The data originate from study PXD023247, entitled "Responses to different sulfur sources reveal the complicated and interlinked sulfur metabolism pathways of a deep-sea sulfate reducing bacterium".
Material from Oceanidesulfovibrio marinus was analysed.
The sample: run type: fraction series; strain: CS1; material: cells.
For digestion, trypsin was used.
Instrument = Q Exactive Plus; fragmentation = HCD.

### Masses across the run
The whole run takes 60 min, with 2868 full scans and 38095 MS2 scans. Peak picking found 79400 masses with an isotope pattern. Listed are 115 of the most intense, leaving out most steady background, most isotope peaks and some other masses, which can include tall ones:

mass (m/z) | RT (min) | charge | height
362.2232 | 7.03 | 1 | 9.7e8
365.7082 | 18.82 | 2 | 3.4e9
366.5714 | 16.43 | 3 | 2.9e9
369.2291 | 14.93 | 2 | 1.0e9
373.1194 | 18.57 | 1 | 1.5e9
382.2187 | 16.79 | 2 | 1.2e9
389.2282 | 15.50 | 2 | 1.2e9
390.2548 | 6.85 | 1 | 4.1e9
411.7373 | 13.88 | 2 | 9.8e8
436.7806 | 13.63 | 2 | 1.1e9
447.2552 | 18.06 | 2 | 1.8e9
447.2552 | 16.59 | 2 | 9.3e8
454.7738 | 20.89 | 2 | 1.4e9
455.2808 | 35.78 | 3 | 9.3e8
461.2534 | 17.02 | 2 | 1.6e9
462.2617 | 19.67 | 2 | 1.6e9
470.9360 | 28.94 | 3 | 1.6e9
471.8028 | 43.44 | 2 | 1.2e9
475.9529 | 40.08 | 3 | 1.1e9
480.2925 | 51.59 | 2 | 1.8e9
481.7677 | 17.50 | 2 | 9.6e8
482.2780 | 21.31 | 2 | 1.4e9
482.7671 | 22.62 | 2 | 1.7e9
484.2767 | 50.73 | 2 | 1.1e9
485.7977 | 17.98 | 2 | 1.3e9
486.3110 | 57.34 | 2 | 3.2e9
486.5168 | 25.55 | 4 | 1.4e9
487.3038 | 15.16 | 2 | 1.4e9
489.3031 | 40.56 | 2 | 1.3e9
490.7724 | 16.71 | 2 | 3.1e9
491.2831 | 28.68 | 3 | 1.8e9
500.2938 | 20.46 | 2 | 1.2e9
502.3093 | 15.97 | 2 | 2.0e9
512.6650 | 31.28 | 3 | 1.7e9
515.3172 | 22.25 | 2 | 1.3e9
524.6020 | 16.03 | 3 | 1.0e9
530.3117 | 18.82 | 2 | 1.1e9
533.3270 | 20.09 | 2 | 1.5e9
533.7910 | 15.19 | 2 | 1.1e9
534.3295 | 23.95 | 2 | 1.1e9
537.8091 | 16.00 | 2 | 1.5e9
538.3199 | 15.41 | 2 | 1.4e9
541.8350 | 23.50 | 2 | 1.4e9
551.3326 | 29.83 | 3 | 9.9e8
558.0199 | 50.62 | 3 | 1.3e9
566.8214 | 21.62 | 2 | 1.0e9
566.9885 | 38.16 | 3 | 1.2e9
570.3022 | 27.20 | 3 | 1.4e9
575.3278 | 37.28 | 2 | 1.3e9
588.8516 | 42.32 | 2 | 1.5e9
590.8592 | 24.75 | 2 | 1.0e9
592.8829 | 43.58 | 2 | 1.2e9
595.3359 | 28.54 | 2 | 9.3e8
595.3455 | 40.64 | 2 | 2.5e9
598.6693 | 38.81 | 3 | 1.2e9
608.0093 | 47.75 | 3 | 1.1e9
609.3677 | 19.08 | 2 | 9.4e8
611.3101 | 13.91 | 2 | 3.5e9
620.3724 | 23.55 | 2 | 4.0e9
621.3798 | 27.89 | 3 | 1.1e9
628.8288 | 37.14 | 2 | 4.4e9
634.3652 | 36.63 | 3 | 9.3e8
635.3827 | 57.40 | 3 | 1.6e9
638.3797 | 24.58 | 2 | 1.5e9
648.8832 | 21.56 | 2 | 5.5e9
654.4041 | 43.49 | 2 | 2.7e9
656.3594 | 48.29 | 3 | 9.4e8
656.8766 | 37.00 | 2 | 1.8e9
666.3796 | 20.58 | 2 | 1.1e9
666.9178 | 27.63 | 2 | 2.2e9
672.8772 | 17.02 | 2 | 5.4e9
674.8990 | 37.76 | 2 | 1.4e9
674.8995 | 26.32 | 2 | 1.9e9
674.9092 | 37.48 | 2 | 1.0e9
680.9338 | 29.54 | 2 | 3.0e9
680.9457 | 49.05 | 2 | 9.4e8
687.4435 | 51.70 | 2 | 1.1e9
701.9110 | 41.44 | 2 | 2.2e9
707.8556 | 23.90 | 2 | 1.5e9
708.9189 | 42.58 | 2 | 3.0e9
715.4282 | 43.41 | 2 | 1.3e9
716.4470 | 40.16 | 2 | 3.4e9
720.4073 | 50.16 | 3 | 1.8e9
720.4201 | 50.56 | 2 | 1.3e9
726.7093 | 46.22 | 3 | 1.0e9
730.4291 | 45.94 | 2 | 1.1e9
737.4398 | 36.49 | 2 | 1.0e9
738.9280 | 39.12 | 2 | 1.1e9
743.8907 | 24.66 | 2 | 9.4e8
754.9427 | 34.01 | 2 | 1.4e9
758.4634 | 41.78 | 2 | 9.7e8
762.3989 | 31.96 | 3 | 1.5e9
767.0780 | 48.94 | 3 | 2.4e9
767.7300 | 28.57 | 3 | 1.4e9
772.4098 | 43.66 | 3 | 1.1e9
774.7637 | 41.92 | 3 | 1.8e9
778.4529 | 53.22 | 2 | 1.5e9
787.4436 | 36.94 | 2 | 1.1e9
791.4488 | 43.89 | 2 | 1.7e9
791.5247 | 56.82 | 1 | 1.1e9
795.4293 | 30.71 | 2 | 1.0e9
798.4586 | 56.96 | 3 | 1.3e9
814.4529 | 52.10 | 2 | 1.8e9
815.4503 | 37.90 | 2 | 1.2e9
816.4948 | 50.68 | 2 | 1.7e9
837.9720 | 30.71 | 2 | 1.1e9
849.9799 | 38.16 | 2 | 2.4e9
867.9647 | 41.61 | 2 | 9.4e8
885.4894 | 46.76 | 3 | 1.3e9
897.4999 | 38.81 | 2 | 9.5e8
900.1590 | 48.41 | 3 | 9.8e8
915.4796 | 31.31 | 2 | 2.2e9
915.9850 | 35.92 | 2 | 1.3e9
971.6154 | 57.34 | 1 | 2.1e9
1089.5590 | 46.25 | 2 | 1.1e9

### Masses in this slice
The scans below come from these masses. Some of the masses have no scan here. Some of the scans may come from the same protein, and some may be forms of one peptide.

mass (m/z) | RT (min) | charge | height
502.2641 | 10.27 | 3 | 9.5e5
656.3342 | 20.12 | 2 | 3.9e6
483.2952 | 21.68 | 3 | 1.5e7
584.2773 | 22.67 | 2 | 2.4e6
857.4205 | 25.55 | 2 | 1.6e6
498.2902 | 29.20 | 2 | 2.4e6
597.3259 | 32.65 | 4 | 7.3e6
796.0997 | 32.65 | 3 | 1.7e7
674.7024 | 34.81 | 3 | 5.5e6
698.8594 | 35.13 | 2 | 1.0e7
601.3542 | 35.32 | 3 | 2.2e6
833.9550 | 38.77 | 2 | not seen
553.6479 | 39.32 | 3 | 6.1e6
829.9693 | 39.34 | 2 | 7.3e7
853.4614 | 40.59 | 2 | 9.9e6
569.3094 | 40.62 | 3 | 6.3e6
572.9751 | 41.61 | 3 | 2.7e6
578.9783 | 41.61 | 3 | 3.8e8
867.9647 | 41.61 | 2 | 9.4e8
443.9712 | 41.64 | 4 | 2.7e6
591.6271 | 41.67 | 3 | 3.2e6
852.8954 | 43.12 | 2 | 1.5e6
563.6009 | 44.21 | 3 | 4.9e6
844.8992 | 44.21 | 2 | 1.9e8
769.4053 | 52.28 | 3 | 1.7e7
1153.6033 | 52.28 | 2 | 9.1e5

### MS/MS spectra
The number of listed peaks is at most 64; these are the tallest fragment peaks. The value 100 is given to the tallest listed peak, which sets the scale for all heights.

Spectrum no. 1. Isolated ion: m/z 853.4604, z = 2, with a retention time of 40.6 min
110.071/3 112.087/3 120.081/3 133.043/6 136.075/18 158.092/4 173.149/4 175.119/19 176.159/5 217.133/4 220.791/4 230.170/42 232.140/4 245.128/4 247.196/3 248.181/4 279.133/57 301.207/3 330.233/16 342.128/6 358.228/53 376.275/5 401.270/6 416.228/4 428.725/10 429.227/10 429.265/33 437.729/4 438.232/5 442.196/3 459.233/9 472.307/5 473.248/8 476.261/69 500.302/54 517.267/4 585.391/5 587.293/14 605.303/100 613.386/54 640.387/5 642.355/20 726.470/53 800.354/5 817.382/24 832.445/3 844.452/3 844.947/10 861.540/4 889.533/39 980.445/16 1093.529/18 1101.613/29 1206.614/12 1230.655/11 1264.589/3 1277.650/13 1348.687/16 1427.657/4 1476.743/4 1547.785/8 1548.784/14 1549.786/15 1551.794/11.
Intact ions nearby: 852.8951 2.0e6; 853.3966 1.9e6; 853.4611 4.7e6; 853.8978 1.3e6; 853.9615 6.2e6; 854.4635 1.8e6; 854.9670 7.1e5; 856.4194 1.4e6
Putative IDs:
1. (+229.16)-QAAILYPDEPFGR	near certain
Peak assignments: [(175.119, "y_1"), (232.140, "y_2"), (476.261, "y_4"), (605.303, "y_5"), (817.382, "y_7"), (980.445, "y_8"), (1093.529, "y_9"), (1206.614, "y_10"), (1277.650, "y_11"), (1348.687, "y_12"), (358.228, "b_1"), (429.265, "b_2"), (500.302, "b_3"), (613.386, "b_4"), (726.470, "b_5"), (889.533, "b_6"), (1101.613, "b_8"), (1230.655, "b_9"), (158.092, "y_1-NH3"), (459.233, "y_4-NH3"), (587.293, "y_5-H2O"), (800.354, "y_7-NH3"), (330.233, "a_1"), (401.270, "a_2"), (472.307, "a_3"), (585.391, "a_4"), (861.540, "a_6"), (844.452, "precursor-H2O 2+"), (844.947, "precursor-NH3 2+"), (217.133, "internal PF-CO"), (245.128, "internal PF"), (342.128, "internal PDE"), (112.087, "immonium R-NH3"), (120.081, "immonium F"), (136.075, "immonium Y"), (230.170, "tag ion")]

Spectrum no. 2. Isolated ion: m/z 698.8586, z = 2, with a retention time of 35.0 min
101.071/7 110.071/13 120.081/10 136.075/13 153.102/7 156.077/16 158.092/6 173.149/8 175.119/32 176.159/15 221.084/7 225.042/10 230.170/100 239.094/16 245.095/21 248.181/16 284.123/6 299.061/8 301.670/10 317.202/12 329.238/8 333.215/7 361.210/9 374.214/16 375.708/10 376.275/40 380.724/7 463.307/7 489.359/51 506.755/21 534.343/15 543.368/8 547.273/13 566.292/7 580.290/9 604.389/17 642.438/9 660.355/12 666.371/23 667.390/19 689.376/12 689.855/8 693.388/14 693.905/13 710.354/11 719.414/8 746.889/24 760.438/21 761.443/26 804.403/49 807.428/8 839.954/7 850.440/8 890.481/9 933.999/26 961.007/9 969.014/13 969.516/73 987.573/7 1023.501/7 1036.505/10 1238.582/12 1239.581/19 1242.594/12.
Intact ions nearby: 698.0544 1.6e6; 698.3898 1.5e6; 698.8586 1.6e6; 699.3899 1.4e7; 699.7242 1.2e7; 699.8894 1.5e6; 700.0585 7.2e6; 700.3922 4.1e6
Putative IDs:
1. (+229.16)-MGELFSEQAR	very likely
Peak assignments: [(175.119, "y_1"), (374.214, "y_3"), (850.440, "y_7"), (1036.505, "y_9"), (361.210, "b_1"), (547.273, "b_3"), (660.355, "b_4"), (807.428, "b_5"), (1023.501, "b_7"), (158.092, "y_1-NH3"), (333.215, "a_1"), (689.855, "precursor-H2O 2+"), (101.071, "immonium Q"), (120.081, "immonium F"), (230.170, "tag ion")]

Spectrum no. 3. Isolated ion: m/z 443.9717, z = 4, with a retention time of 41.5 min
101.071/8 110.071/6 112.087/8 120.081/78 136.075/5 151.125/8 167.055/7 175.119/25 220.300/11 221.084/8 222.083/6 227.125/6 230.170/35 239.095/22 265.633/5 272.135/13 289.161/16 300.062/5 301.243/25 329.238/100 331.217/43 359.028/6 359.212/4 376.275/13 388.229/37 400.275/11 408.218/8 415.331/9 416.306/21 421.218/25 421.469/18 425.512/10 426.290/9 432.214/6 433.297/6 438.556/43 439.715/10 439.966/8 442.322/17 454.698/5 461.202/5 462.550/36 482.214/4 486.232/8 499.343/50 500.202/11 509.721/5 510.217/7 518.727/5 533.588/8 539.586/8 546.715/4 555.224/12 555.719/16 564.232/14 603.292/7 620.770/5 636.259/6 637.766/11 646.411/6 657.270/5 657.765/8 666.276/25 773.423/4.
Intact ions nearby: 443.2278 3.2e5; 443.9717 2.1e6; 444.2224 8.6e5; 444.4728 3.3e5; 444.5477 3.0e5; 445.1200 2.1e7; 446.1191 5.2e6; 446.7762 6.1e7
Putative IDs:
1. (+229.16)-VLGFQC(+57.02)IGAGDVNR, carrying a calcium ion in place of two protons (+37.947 Da) at an undetermined site	very likely
Peak assignments: [(175.119, "y_1"), (289.161, "y_2"), (388.229, "y_3"), (500.202, "y_9 2+"), (564.232, "y_10 2+"), (637.766, "y_11 2+"), (666.276, "y_12 2+"), (329.238, "b_1"), (442.322, "b_2"), (499.343, "b_3"), (646.411, "b_4"), (272.135, "y_2-NH3"), (555.224, "y_10-H2O 2+"), (555.719, "y_10-NH3 2+"), (657.270, "y_12-H2O 2+"), (657.765, "y_12-NH3 2+"), (301.243, "a_1"), (439.715, "precursor-NH3 4+"), (101.071, "immonium Q"), (112.087, "immonium R-NH3"), (120.081, "immonium F"), (230.170, "tag ion"), (439.966, "precursor-NH3 4+ isotope")]

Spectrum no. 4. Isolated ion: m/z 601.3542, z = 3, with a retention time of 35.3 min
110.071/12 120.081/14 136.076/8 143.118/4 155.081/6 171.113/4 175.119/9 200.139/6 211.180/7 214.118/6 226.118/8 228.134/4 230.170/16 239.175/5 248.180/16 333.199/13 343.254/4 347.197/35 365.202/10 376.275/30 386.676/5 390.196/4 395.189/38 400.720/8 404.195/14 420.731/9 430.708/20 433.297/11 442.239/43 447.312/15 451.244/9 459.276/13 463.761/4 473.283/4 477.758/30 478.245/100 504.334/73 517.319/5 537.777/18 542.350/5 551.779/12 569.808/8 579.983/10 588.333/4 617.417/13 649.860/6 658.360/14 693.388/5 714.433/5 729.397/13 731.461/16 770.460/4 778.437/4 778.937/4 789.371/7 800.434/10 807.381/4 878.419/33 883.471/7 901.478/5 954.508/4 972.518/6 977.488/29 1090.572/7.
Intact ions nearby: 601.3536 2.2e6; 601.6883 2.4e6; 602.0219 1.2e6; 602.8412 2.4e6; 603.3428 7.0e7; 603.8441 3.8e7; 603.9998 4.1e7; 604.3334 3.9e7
Putative IDs:
1. (+229.16)-Q(+0.98)VAEAATAVNLGAK(+229.16)	near certain
Peak assignments: [(376.275, "y_1"), (447.312, "y_2"), (504.334, "y_3"), (617.417, "y_4"), (731.461, "y_5"), (658.360, "b_4"), (729.397, "b_5"), (800.434, "b_6"), (901.478, "b_7"), (972.518, "b_8"), (714.433, "y_5-NH3"), (883.471, "b_7-H2O"), (954.508, "b_8-H2O"), (230.170, "tag ion")]

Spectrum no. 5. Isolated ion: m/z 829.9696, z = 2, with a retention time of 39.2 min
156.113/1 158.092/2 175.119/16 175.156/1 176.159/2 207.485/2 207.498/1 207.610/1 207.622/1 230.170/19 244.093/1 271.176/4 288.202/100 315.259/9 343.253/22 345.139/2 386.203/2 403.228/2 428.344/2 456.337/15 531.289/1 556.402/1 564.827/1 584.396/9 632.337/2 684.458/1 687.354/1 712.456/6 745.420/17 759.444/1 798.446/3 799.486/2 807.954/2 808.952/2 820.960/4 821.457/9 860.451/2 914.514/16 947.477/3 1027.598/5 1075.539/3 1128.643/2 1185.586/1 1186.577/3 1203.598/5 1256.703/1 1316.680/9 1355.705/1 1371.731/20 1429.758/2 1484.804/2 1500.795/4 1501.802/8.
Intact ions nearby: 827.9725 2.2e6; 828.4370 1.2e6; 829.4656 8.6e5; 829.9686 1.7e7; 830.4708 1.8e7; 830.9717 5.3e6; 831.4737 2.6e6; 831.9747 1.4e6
Putative IDs:
1. (+229.16)-LLQQSDLTQDLR	near certain
Peak assignments: [(175.119, "y_1"), (288.202, "y_2"), (403.228, "y_3"), (531.289, "y_4"), (632.337, "y_5"), (745.420, "y_6"), (860.451, "y_7"), (947.477, "y_8"), (1075.539, "y_9"), (1203.598, "y_10"), (1316.680, "y_11"), (343.253, "b_1"), (456.337, "b_2"), (584.396, "b_3"), (712.456, "b_4"), (799.486, "b_5"), (914.514, "b_6"), (1027.598, "b_7"), (1128.643, "b_8"), (1256.703, "b_9"), (1371.731, "b_10"), (1484.804, "b_11"), (158.092, "y_1-NH3"), (271.176, "y_2-NH3"), (386.203, "y_3-NH3"), (1185.586, "y_10-H2O"), (1186.577, "y_10-NH3"), (315.259, "a_1"), (428.344, "a_2"), (556.402, "a_3"), (684.458, "a_4"), (820.960, "precursor-H2O 2+"), (821.457, "precursor-NH3 2+"), (244.093, "internal QD"), (345.139, "internal TQD"), (230.170, "tag ion")]

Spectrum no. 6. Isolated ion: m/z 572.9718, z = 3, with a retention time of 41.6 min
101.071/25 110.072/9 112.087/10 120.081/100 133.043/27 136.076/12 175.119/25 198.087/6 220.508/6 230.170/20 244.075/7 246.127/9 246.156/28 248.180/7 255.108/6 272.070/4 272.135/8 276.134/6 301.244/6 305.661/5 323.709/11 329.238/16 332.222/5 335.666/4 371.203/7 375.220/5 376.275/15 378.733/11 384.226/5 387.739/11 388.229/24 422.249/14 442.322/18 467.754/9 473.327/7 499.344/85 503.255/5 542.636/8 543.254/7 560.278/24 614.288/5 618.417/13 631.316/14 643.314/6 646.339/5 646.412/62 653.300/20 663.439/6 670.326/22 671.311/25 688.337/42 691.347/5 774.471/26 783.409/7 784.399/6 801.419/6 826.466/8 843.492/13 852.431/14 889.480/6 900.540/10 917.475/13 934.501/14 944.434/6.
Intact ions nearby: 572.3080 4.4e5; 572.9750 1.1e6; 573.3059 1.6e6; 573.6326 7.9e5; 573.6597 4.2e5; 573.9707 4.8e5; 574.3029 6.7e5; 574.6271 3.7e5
Putative IDs: unknown

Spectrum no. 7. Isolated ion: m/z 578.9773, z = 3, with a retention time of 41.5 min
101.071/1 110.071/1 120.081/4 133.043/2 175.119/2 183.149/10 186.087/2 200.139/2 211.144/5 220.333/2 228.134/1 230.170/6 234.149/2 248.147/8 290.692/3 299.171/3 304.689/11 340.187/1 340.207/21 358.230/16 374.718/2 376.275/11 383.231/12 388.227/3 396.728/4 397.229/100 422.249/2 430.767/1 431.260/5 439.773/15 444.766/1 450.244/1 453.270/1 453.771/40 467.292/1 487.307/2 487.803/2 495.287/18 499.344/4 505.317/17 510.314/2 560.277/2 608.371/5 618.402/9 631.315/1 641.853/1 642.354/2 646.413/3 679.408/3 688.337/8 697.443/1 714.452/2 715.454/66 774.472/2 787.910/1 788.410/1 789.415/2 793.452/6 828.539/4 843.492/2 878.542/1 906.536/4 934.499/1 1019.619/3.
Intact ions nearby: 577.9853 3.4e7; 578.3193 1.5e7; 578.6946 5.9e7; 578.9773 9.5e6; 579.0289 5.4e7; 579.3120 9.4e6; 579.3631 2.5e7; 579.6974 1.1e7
Compared with scan 3, the neutral mass is about 37.95 Da lighter. The peaks in common include scan 3's b_3, b_4, y_1 and y_3.
Putative IDs:
1. (+229.16)-VLGFQC(+57.02)IGAGDVNR	very likely
Peak assignments: [(175.119, "y_1"), (388.227, "y_3"), (560.277, "y_5"), (631.315, "y_6"), (688.337, "y_7"), (499.344, "b_3"), (646.413, "b_4"), (774.472, "b_5"), (934.499, "b_6"), (101.071, "immonium Q"), (120.081, "immonium F"), (133.043, "immonium C(cam)"), (230.170, "tag ion")]
Likely also present: (+229.16)-GAHIANLLPLEK(+229.16), charge 3, m/z 578.69; its peaks: b_2 358.230, y_1 376.275, b_3 495.287, y_2 505.317, b_4 608.371, y_3 618.402, b_5 679.408, y_4 715.454, b_6 793.452, y_5 828.539, b_7 906.536, b_8 1019.619

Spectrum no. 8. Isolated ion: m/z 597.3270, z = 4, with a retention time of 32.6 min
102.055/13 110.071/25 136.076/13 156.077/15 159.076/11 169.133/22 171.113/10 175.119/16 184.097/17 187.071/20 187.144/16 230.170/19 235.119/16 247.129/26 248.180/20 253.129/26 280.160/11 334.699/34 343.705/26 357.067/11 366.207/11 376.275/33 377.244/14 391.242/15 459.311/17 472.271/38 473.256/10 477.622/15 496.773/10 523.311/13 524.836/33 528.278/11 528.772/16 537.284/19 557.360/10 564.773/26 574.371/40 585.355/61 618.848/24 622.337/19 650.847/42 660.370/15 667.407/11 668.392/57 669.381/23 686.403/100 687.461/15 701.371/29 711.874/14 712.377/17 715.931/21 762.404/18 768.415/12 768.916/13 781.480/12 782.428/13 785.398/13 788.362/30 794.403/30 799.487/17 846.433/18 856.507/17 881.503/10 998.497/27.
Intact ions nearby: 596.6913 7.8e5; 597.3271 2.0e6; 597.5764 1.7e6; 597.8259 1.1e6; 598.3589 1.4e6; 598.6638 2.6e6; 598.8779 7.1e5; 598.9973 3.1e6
Putative IDs:
1. (+229.16)-NAGLTIGETGGIQVDAHM(+15.99)K(+229.16)	near certain
Peak assignments: [(376.275, "y_1"), (523.311, "y_2"), (660.370, "y_3"), (366.207, "y_4 2+"), (846.433, "y_5"), (473.256, "y_6 2+"), (537.284, "y_7 2+"), (622.337, "y_9 2+"), (650.847, "y_10 2+"), (701.371, "y_11 2+"), (794.403, "y_13 2+"), (472.271, "b_3"), (585.355, "b_4"), (686.403, "b_5"), (799.487, "b_6"), (856.507, "b_7"), (459.311, "y_2-CH4SO"), (667.407, "y_4-CH4SO"), (881.503, "y_6-CH4SO"), (528.278, "y_7-H2O 2+"), (528.772, "y_7-NH3 2+"), (618.848, "y_10-CH4SO 2+"), (762.404, "y_13-CH4SO 2+"), (785.398, "y_13-H2O 2+"), (668.392, "b_5-H2O"), (669.381, "b_5-NH3"), (781.480, "b_6-H2O"), (557.360, "a_4"), (159.076, "internal TG"), (171.113, "internal GL"), (187.071, "internal GE"), (102.055, "immonium E"), (110.071, "immonium H"), (230.170, "tag ion")]

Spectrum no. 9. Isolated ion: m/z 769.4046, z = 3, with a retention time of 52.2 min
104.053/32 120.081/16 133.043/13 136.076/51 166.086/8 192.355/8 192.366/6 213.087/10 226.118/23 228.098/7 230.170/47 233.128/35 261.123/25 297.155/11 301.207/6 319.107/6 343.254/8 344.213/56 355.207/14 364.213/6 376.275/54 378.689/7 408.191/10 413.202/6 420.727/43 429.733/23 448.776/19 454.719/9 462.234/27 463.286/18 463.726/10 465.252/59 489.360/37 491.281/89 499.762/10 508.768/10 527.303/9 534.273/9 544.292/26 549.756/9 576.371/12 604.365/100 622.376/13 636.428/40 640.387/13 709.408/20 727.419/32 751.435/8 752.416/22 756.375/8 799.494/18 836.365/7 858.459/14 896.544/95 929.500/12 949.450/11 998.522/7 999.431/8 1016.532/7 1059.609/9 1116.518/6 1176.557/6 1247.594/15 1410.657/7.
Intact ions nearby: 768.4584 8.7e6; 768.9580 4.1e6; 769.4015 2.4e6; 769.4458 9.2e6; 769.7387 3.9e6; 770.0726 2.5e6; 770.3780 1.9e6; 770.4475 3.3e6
Putative IDs:
1. (+229.16)-APELSMASC(+57.02)AYPYFIK(+229.16)	near certain
Peak assignments: [(376.275, "y_1"), (489.360, "y_2"), (636.428, "y_3"), (799.494, "y_4"), (896.544, "y_5"), (448.776, "y_5 2+"), (1059.609, "y_6"), (301.207, "b_1"), (527.303, "b_3"), (640.387, "b_4"), (727.419, "b_5"), (858.459, "b_6"), (929.500, "b_7"), (1016.532, "b_8"), (1176.557, "b_9"), (1247.594, "b_10"), (1410.657, "b_11"), (622.376, "b_4-H2O"), (709.408, "b_5-H2O"), (998.522, "b_8-H2O"), (319.107, "internal ASC(+57.02)"), (408.191, "internal PYF"), (104.053, "immonium M"), (120.081, "immonium F"), (133.043, "immonium C(cam)"), (136.076, "immonium Y"), (230.170, "tag ion")]

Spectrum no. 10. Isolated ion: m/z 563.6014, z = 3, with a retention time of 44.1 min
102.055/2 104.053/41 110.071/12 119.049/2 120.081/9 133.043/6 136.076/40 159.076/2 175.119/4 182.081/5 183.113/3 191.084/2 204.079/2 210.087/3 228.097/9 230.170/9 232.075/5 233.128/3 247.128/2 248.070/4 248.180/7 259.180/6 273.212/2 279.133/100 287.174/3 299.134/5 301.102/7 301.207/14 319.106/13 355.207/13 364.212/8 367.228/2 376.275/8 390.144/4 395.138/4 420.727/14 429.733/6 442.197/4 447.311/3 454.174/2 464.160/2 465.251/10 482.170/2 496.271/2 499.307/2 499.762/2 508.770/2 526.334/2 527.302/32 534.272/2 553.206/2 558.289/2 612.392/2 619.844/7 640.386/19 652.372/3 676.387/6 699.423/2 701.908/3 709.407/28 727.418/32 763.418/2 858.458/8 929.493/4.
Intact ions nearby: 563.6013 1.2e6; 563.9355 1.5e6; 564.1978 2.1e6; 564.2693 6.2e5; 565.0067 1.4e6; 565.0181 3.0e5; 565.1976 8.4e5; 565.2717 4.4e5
Against scan 9, the neutral mass is about 617.41 Da lighter. Recurring here: scan 9's b_1, b_3, b_4, b_5, b_6 and b_7. Shifted by that mass: scan 9's y_4 to 182.081 (y_1 here), y_5 to 279.133 (y_2 here), y_6 to 442.197 (y_3 here).
Putative IDs:
1. (+229.16)-APELSMASC(+57.02)AYPY	near certain
Peak assignments: [(182.081, "y_1"), (279.133, "y_2"), (442.197, "y_3"), (301.207, "b_1"), (527.302, "b_3"), (640.386, "b_4"), (727.418, "b_5"), (858.458, "b_6"), (929.493, "b_7"), (709.407, "b_5-H2O"), (273.212, "a_1"), (499.307, "a_3"), (612.392, "a_4"), (699.423, "a_5"), (159.076, "internal AS"), (204.079, "internal C(+57.02)A-CO"), (232.075, "internal C(+57.02)A"), (248.070, "internal SC(+57.02)"), (319.106, "internal ASC(+57.02)"), (390.144, "internal ASC(+57.02)A"), (395.138, "internal C(+57.02)AY"), (482.170, "internal SC(+57.02)AY"), (102.055, "immonium E"), (104.053, "immonium M"), (133.043, "immonium C(cam)"), (136.076, "immonium Y"), (230.170, "tag ion")]

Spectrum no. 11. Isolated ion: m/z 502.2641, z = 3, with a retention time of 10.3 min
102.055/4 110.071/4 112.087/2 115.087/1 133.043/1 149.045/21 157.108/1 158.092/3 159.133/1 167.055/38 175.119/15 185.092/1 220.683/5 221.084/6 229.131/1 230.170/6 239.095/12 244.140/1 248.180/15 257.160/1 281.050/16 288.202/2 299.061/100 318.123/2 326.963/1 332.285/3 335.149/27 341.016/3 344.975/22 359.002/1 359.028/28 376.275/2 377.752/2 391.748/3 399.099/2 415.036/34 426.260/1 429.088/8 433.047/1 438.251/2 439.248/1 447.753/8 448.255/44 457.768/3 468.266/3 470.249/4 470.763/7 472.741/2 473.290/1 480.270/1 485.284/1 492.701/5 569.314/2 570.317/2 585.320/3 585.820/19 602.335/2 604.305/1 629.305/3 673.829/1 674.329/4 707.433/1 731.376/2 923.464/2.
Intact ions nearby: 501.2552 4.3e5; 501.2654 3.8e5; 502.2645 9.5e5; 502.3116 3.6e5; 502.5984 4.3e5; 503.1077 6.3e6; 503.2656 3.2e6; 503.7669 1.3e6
Putative IDs: unidentified

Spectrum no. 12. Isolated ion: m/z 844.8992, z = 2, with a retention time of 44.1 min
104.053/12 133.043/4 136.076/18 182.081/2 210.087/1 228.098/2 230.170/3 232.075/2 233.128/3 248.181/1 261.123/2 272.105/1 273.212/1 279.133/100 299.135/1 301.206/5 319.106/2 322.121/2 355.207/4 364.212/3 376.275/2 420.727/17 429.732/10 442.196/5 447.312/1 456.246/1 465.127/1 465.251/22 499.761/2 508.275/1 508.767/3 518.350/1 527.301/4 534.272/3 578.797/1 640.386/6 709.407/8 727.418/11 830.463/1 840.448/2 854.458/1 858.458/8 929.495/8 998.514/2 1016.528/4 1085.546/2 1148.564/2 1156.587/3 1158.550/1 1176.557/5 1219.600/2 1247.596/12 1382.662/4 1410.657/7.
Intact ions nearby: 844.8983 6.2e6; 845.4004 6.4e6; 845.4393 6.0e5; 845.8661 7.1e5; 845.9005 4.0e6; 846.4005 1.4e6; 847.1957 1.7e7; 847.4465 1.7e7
Same neutral mass as scan 10, at another charge and at about the same time. Recurring here: that scan's b_3, b_4, b_5, b_6, b_7, y_1, y_2 and y_3.
Putative IDs:
1. (+229.16)-APELSMASC(+57.02)AYPY	near certain
Peak assignments: [(182.081, "y_1"), (279.133, "y_2"), (442.196, "y_3"), (301.206, "b_1"), (527.301, "b_3"), (640.386, "b_4"), (727.418, "b_5"), (858.458, "b_6"), (929.495, "b_7"), (1016.528, "b_8"), (1176.557, "b_9"), (1247.596, "b_10"), (1410.657, "b_11"), (261.123, "y_2-H2O"), (709.407, "b_5-H2O"), (840.448, "b_6-H2O"), (998.514, "b_8-H2O"), (1158.550, "b_9-H2O"), (273.212, "a_1"), (830.463, "a_6"), (1148.564, "a_9"), (1219.600, "a_10"), (1382.662, "a_11"), (232.075, "internal C(+57.02)A"), (319.106, "internal ASC(+57.02)"), (104.053, "immonium M"), (133.043, "immonium C(cam)"), (136.076, "immonium Y"), (230.170, "tag ion")]

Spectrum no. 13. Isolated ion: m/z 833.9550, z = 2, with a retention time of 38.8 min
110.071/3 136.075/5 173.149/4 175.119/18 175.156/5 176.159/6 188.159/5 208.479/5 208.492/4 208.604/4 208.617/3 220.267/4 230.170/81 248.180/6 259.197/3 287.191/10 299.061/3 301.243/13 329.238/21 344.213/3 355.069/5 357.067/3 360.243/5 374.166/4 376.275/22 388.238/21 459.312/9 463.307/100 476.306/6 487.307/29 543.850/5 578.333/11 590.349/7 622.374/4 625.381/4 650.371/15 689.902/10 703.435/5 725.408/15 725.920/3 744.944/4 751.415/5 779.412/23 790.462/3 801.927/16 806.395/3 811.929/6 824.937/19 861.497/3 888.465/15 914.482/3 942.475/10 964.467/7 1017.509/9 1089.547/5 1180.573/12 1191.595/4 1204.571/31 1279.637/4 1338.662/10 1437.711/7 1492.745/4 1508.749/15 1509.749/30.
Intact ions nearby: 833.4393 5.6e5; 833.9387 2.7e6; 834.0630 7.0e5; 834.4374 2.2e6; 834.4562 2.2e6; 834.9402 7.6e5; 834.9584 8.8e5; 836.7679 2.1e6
Putative IDs:
1. (+229.16)-VFNLSAGSTGLSER	near certain
Peak assignments: [(175.119, "y_1"), (806.395, "y_8"), (964.467, "y_10"), (1191.595, "y_12"), (1338.662, "y_13"), (329.238, "b_1"), (476.306, "b_2"), (590.349, "b_3"), (703.435, "b_4"), (790.462, "b_5"), (861.497, "b_6"), (374.166, "y_3-NH3"), (301.243, "a_1"), (824.937, "precursor-H2O 2+"), (230.170, "tag ion")]
Likely also present: (+229.16)-GTVYEYFDSK(+229.16), charge 2, m/z 833.94; its peaks: y_1 376.275, b_2 388.238, y_2 463.307, b_3 487.307, y_3 578.333, b_4 650.371, b_5 779.412, y_5 888.465, b_6 942.475, y_6 1017.509, b_7 1089.547, y_7 1180.573, b_8 1204.571, y_8 1279.637

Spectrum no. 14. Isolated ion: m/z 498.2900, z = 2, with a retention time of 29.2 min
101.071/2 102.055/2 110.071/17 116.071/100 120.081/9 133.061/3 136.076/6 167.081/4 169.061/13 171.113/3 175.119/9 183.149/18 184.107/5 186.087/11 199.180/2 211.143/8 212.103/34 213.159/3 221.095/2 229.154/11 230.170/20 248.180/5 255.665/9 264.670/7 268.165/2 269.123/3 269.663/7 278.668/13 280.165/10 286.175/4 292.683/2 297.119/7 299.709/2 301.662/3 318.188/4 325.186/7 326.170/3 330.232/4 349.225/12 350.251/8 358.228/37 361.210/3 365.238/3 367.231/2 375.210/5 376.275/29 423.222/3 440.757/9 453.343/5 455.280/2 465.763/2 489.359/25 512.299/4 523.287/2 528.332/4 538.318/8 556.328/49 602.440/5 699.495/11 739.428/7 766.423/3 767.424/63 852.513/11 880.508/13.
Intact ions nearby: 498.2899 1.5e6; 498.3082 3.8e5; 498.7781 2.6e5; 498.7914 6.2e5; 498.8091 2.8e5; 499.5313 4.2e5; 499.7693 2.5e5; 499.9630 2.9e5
Putative IDs:
1. (+229.16)-QPTPNLP	toss-up
Peak assignments: [(116.071, "y_1"), (229.154, "y_2"), (358.228, "b_1"), (455.280, "b_2"), (556.328, "b_3"), (767.424, "b_5"), (880.508, "b_6"), (211.143, "y_2-H2O"), (325.186, "y_3-H2O"), (326.170, "y_3-NH3"), (423.222, "y_4-NH3"), (523.287, "y_5-H2O"), (538.318, "b_3-H2O"), (330.232, "a_1"), (528.332, "a_3"), (739.428, "a_5"), (852.513, "a_6"), (184.107, "internal PN-CO"), (212.103, "internal PN"), (101.071, "immonium Q"), (230.170, "tag ion")]

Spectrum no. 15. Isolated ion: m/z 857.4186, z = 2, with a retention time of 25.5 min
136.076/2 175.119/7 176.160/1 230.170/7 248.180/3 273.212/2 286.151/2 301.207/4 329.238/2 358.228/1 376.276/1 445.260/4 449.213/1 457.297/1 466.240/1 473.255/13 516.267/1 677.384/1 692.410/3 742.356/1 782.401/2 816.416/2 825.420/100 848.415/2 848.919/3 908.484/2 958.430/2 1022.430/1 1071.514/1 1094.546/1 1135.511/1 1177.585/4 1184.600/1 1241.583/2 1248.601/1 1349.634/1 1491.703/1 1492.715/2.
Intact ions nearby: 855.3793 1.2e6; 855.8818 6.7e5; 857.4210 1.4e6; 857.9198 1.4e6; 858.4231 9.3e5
Putative IDs:
1. (+229.16)-AGDM(+15.99)GESELLYQR	near certain
Peak assignments: [(175.119, "y_1"), (466.240, "y_3"), (692.410, "y_5"), (908.484, "y_7"), (1094.546, "y_9"), (1241.583, "y_10"), (301.207, "b_1"), (358.228, "b_2"), (473.255, "b_3"), (1022.430, "b_8"), (1135.511, "b_9"), (1248.601, "b_10"), (286.151, "y_2-NH3"), (449.213, "y_3-NH3"), (1177.585, "y_10-CH4SO"), (1349.634, "y_12-CH4SO"), (742.356, "b_6-CH4SO"), (958.430, "b_8-CH4SO"), (1071.514, "b_9-CH4SO"), (1184.600, "b_10-CH4SO"), (273.212, "a_1"), (445.260, "a_3"), (825.420, "precursor-CH4SO 2+"), (848.415, "precursor-H2O 2+"), (136.076, "immonium Y"), (230.170, "tag ion"), (848.919, "precursor-H2O 2+ isotope")]

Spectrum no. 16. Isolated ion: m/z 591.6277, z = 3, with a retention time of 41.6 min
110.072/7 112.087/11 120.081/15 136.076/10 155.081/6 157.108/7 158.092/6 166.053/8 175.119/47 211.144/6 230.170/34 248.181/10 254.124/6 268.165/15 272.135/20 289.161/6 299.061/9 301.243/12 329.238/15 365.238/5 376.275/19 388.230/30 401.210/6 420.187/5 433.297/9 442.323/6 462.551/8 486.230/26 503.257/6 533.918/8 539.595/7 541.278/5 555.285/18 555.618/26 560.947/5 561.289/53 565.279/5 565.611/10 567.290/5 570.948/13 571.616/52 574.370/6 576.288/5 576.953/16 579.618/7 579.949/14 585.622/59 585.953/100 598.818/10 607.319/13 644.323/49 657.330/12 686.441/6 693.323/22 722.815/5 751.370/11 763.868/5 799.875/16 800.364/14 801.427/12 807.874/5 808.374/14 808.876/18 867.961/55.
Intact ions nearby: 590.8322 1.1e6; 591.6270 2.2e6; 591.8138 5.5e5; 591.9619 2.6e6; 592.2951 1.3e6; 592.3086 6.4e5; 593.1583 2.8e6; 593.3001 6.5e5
Putative IDs: none found

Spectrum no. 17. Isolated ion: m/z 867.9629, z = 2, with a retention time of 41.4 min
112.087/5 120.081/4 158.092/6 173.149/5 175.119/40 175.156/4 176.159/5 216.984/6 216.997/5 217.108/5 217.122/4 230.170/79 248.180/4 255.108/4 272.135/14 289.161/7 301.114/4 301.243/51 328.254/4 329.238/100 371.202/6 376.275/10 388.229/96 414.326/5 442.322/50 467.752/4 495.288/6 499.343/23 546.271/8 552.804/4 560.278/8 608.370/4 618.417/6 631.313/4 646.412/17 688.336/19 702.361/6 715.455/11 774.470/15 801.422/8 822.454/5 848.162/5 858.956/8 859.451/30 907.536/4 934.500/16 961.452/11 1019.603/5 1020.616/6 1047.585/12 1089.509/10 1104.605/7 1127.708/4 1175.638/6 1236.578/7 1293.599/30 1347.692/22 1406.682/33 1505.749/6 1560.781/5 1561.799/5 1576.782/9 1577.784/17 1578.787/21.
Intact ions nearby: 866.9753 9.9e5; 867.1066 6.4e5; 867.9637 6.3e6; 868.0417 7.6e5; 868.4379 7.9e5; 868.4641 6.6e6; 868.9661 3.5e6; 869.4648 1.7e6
Same neutral mass as scan 7, at another charge and at about the same time. The peaks in common include that scan's b_4, b_5, b_6, y_1, y_3, y_5, y_6 and y_7.
Putative IDs:
1. (+229.16)-VLGFQC(+57.02)IGAGDVNR	near certain
Peak assignments: [(175.119, "y_1"), (289.161, "y_2"), (388.229, "y_3"), (560.278, "y_5"), (631.313, "y_6"), (688.336, "y_7"), (801.422, "y_8"), (961.452, "y_9"), (1089.509, "y_10"), (1236.578, "y_11"), (1293.599, "y_12"), (1406.682, "y_13"), (329.238, "b_1"), (442.322, "b_2"), (499.343, "b_3"), (646.412, "b_4"), (774.470, "b_5"), (934.500, "b_6"), (1047.585, "b_7"), (1104.605, "b_8"), (1175.638, "b_9"), (1347.692, "b_11"), (158.092, "y_1-NH3"), (272.135, "y_2-NH3"), (371.202, "y_3-NH3"), (301.243, "a_1"), (414.326, "a_2"), (618.417, "a_4"), (858.956, "precursor-H2O 2+"), (859.451, "precursor-NH3 2+"), (301.114, "internal GAGD"), (112.087, "immonium R-NH3"), (120.081, "immonium F"), (230.170, "tag ion")]

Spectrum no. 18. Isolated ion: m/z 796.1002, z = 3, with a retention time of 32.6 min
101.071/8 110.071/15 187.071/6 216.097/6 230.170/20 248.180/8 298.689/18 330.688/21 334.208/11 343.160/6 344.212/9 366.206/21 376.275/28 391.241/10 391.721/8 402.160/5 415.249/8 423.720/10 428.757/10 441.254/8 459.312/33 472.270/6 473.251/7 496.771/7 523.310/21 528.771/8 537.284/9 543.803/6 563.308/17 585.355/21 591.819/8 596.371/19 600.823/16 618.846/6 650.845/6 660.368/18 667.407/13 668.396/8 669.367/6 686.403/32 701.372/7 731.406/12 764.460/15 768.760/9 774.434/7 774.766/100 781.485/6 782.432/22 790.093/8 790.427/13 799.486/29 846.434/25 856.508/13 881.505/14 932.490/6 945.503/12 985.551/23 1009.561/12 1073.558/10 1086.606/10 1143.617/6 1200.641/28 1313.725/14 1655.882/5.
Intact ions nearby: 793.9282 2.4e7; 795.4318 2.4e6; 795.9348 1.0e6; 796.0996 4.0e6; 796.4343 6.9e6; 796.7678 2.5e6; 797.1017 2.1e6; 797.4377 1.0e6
The same neutral mass as scan 8, in a different charge state and at about the same time. Recurring here: that scan's y_2, y_3, y_4 2+, y_5, y_6 2+, y_7 2+, y_10 2+ and y_11 2+.
Putative IDs:
1. (+229.16)-NAGLTIGETGGIQVDAHM(+15.99)K(+229.16)	near certain
Peak assignments: [(376.275, "y_1"), (523.310, "y_2"), (660.368, "y_3"), (330.688, "y_3 2+"), (731.406, "y_4"), (366.206, "y_4 2+"), (846.434, "y_5"), (423.720, "y_5 2+"), (945.503, "y_6"), (473.251, "y_6 2+"), (1073.558, "y_7"), (537.284, "y_7 2+"), (650.845, "y_10 2+"), (701.372, "y_11 2+"), (344.212, "b_1"), (415.249, "b_2"), (472.270, "b_3"), (585.355, "b_4"), (686.403, "b_5"), (799.486, "b_6"), (856.508, "b_7"), (985.551, "b_8"), (1086.606, "b_9"), (1143.617, "b_10"), (1200.641, "b_11"), (1313.725, "b_12"), (1655.882, "b_15"), (932.490, "b_17 2+"), (459.312, "y_2-CH4SO"), (596.371, "y_3-CH4SO"), (298.689, "y_3-CH4SO 2+"), (667.407, "y_4-CH4SO"), (334.208, "y_4-CH4SO 2+"), (782.432, "y_5-CH4SO"), (391.721, "y_5-CH4SO 2+"), (881.505, "y_6-CH4SO"), (441.254, "y_6-CH4SO 2+"), (1009.561, "y_7-CH4SO"), (528.771, "y_7-NH3 2+"), (618.846, "y_10-CH4SO 2+"), (669.367, "y_11-CH4SO 2+"), (668.396, "b_5-H2O"), (774.766, "precursor-CH4SO 3+"), (790.093, "precursor-H2O 3+"), (790.427, "precursor-NH3 3+"), (187.071, "internal GE"), (216.097, "internal TGG"), (343.160, "internal QVD"), (101.071, "immonium Q"), (110.071, "immonium H"), (230.170, "tag ion")]

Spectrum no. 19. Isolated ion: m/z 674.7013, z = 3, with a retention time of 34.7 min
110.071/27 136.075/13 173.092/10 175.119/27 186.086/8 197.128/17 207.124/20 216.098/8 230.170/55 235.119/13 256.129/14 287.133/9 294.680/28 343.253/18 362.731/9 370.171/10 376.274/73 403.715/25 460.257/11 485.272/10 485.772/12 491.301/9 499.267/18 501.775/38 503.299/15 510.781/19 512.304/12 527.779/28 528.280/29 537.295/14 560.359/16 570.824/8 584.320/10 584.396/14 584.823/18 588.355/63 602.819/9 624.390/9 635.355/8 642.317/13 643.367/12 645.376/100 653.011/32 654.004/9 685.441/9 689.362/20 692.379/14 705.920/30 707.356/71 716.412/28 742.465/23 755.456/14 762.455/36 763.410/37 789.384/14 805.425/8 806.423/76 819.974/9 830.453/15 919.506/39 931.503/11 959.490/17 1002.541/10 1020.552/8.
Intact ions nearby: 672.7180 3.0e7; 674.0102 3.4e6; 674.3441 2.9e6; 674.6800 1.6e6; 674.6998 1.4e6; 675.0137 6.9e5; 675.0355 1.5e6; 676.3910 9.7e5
Putative IDs:
1. (+229.16)-AAGYDVLTATNAGPDK(+229.16)	near certain
Peak assignments: [(376.274, "y_1"), (491.301, "y_2"), (588.355, "y_3"), (294.680, "y_3 2+"), (645.376, "y_4"), (716.412, "y_5"), (830.453, "y_6"), (931.503, "y_7"), (1002.541, "y_8"), (501.775, "y_8 2+"), (707.356, "b_5"), (806.423, "b_6"), (919.506, "b_7"), (1020.552, "b_8"), (173.092, "internal TA"), (186.086, "internal NA"), (216.098, "internal TN"), (287.133, "internal ATN"), (136.075, "immonium Y"), (230.170, "tag ion")]

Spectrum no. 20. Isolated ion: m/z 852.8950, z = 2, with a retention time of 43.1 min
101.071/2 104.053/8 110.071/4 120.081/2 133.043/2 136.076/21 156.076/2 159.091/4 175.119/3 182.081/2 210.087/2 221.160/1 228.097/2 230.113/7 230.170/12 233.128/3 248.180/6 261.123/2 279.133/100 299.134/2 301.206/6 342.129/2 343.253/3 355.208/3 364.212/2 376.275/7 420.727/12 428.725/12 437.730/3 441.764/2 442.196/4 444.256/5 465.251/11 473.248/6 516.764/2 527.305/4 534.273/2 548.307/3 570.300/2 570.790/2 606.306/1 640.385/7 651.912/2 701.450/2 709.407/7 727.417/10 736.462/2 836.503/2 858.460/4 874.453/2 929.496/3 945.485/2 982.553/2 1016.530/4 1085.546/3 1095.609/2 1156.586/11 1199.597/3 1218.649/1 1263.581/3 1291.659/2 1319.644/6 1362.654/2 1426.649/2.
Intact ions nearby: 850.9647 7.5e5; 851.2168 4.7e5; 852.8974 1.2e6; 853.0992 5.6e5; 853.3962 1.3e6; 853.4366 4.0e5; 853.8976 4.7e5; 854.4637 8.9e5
Compared with scan 12, this peptide measures about 15.99 Da heavier. Recurring here: scan 12's b_1, b_3, b_4, b_5, y_1, y_2 and y_3. Shifted by that mass: scan 12's b_6 to 874.453, b_7 to 945.485, b_10 to 1263.581, b_11 to 1426.649.
Putative IDs:
1. (+229.16)-APELSM(+15.99)ASC(+57.02)AYPY	near certain
Peak assignments: [(182.081, "y_1"), (279.133, "y_2"), (442.196, "y_3"), (301.206, "b_1"), (527.305, "b_3"), (640.385, "b_4"), (727.417, "b_5"), (874.453, "b_6"), (945.485, "b_7"), (1263.581, "b_10"), (1426.649, "b_11"), (261.123, "y_2-H2O"), (709.407, "b_5-H2O"), (1199.597, "b_10-CH4SO"), (1362.654, "b_11-CH4SO"), (104.053, "immonium M"), (133.043, "immonium C(cam)"), (136.076, "immonium Y"), (230.170, "tag ion")]

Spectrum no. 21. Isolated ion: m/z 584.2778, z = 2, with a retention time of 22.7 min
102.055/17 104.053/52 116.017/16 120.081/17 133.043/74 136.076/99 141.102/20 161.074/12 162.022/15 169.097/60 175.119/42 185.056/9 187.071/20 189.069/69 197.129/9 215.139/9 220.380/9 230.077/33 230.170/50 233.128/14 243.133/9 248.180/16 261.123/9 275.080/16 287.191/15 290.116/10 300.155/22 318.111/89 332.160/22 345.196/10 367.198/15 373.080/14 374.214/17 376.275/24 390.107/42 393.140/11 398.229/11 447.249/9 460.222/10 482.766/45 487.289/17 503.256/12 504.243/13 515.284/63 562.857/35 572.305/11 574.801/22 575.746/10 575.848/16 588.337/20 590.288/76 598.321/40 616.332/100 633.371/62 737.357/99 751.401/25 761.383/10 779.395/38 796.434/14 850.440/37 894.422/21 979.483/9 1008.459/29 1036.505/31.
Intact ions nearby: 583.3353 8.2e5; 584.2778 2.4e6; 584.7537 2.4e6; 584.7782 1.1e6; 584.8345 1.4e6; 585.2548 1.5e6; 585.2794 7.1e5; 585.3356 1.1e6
Relative to scan 2, this peptide measures about 229.16 Da lighter. Recurring here: that scan's y_1, y_3, y_7 and y_9. Moved by the same mass: scan 2's b_3 to 318.111.
Putative IDs:
1. MGELFSEQAR	near certain
Peak assignments: [(175.119, "y_1"), (374.214, "y_3"), (503.256, "y_4"), (590.288, "y_5"), (737.357, "y_6"), (850.440, "y_7"), (979.483, "y_8"), (1036.505, "y_9"), (189.069, "b_2"), (318.111, "b_3"), (161.074, "a_2"), (290.116, "a_3"), (300.155, "internal GEL"), (102.055, "immonium E"), (104.053, "immonium M"), (120.081, "immonium F")]

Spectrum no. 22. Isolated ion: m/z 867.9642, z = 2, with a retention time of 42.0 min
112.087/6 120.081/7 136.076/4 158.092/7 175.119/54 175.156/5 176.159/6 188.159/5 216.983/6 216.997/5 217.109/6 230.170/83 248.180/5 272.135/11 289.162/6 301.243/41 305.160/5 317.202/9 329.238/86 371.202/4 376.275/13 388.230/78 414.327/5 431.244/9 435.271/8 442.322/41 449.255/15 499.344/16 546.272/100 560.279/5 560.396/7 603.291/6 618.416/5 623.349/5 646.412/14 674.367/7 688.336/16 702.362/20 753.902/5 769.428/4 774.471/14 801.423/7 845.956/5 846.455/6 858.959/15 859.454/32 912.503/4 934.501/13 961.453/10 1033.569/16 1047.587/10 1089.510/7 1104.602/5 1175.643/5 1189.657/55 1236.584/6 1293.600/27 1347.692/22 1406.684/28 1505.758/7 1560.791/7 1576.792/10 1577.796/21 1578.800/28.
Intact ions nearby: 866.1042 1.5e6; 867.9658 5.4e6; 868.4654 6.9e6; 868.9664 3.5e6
The same precursor as scan 17. The peaks in common include scan 17's y_5, y_7, y_8, y_9, y_10, y_11, y_12 and y_13.
Putative IDs:
1. (+229.16)-VLGFQC(+57.02)IGAGDVNR	near certain
Peak assignments: [(175.119, "y_1"), (289.162, "y_2"), (388.230, "y_3"), (560.279, "y_5"), (688.336, "y_7"), (801.423, "y_8"), (961.453, "y_9"), (1089.510, "y_10"), (1236.584, "y_11"), (1293.600, "y_12"), (1406.684, "y_13"), (329.238, "b_1"), (442.322, "b_2"), (499.344, "b_3"), (646.412, "b_4"), (774.471, "b_5"), (934.501, "b_6"), (1047.587, "b_7"), (1104.602, "b_8"), (1175.643, "b_9"), (1347.692, "b_11"), (1560.791, "b_13"), (158.092, "y_1-NH3"), (272.135, "y_2-NH3"), (371.202, "y_3-NH3"), (301.243, "a_1"), (414.327, "a_2"), (618.416, "a_4"), (858.959, "precursor-H2O 2+"), (859.454, "precursor-NH3 2+"), (112.087, "immonium R-NH3"), (120.081, "immonium F"), (230.170, "tag ion")]

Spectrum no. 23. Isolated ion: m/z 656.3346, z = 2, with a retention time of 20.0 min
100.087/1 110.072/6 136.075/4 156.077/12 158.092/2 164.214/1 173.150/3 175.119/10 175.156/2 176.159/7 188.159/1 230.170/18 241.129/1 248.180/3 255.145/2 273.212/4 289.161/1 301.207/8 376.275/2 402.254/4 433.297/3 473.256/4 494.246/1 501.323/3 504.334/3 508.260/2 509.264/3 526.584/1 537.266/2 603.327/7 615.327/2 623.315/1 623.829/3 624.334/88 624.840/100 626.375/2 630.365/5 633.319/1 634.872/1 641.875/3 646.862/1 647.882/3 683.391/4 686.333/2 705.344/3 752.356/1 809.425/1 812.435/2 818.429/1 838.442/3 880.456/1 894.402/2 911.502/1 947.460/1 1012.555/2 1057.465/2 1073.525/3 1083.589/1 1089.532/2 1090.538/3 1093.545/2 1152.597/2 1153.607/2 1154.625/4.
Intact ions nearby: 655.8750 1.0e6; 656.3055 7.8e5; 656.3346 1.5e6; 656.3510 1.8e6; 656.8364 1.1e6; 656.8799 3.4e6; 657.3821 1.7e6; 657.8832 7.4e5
Putative IDs:
1. (+229.16)-ASGMEITAM(+15.99)R	very likely
Peak assignments: [(175.119, "y_1"), (301.207, "b_1"), (705.344, "b_5"), (818.429, "b_6"), (158.092, "y_1-NH3"), (947.460, "y_9-CH4SO"), (273.212, "a_1"), (624.334, "precursor-CH4SO 2+"), (230.170, "tag ion"), (624.840, "precursor-CH4SO 2+ isotope")]

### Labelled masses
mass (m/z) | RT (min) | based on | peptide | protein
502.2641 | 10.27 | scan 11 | no label | -
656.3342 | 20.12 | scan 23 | (+229.16)-ASGMEITAM(+15.99)R | Leucine-binding protein domain-containing protein (A0A6P1ZBK3)
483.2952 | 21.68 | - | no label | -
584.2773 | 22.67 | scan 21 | MGELFSEQAR | Leucine-binding protein domain-containing protein (A0A6P1ZBK3)
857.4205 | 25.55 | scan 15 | (+229.16)-AGDM(+15.99)GESELLYQR | Leucine-binding protein domain-containing protein (A0A6P1ZBK3)
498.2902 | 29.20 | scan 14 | (+229.16)-QPTPNLP (uncertain) | Leucine-binding protein domain-containing protein (A0A6P1ZBK3), if the peptide is right
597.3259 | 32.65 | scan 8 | (+229.16)-NAGLTIGETGGIQVDAHM(+15.99)K(+229.16) | Pyridine nucleotide-disulfide oxidoreductase (A0ABX6NCM5)
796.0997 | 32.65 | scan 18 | (+229.16)-NAGLTIGETGGIQVDAHM(+15.99)K(+229.16) | Pyridine nucleotide-disulfide oxidoreductase (A0ABX6NCM5)
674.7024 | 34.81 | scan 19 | (+229.16)-AAGYDVLTATNAGPDK(+229.16) | Pyridine nucleotide-disulfide oxidoreductase (A0ABX6NCM5)
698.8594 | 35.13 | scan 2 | (+229.16)-MGELFSEQAR | Leucine-binding protein domain-containing protein (A0A6P1ZBK3)
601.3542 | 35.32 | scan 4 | (+229.16)-Q(+0.98)VAEAATAVNLGAK(+229.16) | Pyridine nucleotide-disulfide oxidoreductase (A0ABX6NCM5)
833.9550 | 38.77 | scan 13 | (+229.16)-VFNLSAGSTGLSER | Pyridine nucleotide-disulfide oxidoreductase (A0ABX6NCM5)
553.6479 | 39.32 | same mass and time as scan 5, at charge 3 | (+229.16)-LLQQSDLTQDLR | Leucine-binding protein domain-containing protein (A0A6P1ZBK3)
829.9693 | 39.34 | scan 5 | (+229.16)-LLQQSDLTQDLR | Leucine-binding protein domain-containing protein (A0A6P1ZBK3)
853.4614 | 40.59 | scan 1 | (+229.16)-QAAILYPDEPFGR | Leucine-binding protein domain-containing protein (A0A6P1ZBK3)
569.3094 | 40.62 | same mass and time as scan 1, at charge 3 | (+229.16)-QAAILYPDEPFGR | Leucine-binding protein domain-containing protein (A0A6P1ZBK3)
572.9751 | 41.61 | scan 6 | no label | -
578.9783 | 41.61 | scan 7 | (+229.16)-VLGFQC(+57.02)IGAGDVNR | Pyridine nucleotide-disulfide oxidoreductase (A0ABX6NCM5)
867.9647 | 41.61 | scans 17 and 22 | (+229.16)-VLGFQC(+57.02)IGAGDVNR | Pyridine nucleotide-disulfide oxidoreductase (A0ABX6NCM5)
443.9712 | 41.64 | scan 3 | (+229.16)-VLGFQC(+57.02)IGAGDVNR + a calcium ion in place of two protons (+37.947 Da) (site open) | Pyridine nucleotide-disulfide oxidoreductase (A0ABX6NCM5)
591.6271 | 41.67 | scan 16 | no label | -
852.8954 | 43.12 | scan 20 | (+229.16)-APELSM(+15.99)ASC(+57.02)AYPY | Pyridine nucleotide-disulfide oxidoreductase (A0ABX6NCM5)
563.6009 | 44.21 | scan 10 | (+229.16)-APELSMASC(+57.02)AYPY | Pyridine nucleotide-disulfide oxidoreductase (A0ABX6NCM5)
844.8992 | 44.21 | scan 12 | (+229.16)-APELSMASC(+57.02)AYPY | Pyridine nucleotide-disulfide oxidoreductase (A0ABX6NCM5)
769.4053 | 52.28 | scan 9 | (+229.16)-APELSMASC(+57.02)AYPYFIK(+229.16) | Pyridine nucleotide-disulfide oxidoreductase (A0ABX6NCM5)
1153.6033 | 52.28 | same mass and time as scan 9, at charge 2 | (+229.16)-APELSMASC(+57.02)AYPYFIK(+229.16) | Pyridine nucleotide-disulfide oxidoreductase (A0ABX6NCM5)

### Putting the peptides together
- Scans 1, 2, 5, 15, 21 and 23: 5 peptides of Leucine-binding protein domain-containing protein (DQK91_20595, A0A6P1ZBK3). These scans cover residues 57-81, 412-424 and 426-445 of its 650 residues. Scan 14 may belong here too.
- Scans 3, 4, 7, 8, 9, 10, 12, 13, 17, 18, 19, 20 and 22: 7 peptides of Pyridine nucleotide-disulfide oxidoreductase (E8L03_03750, A0ABX6NCM5). These scans cover residues 37-52, 264-282, 344-357, 361-376 and 398-425 of its 564 residues.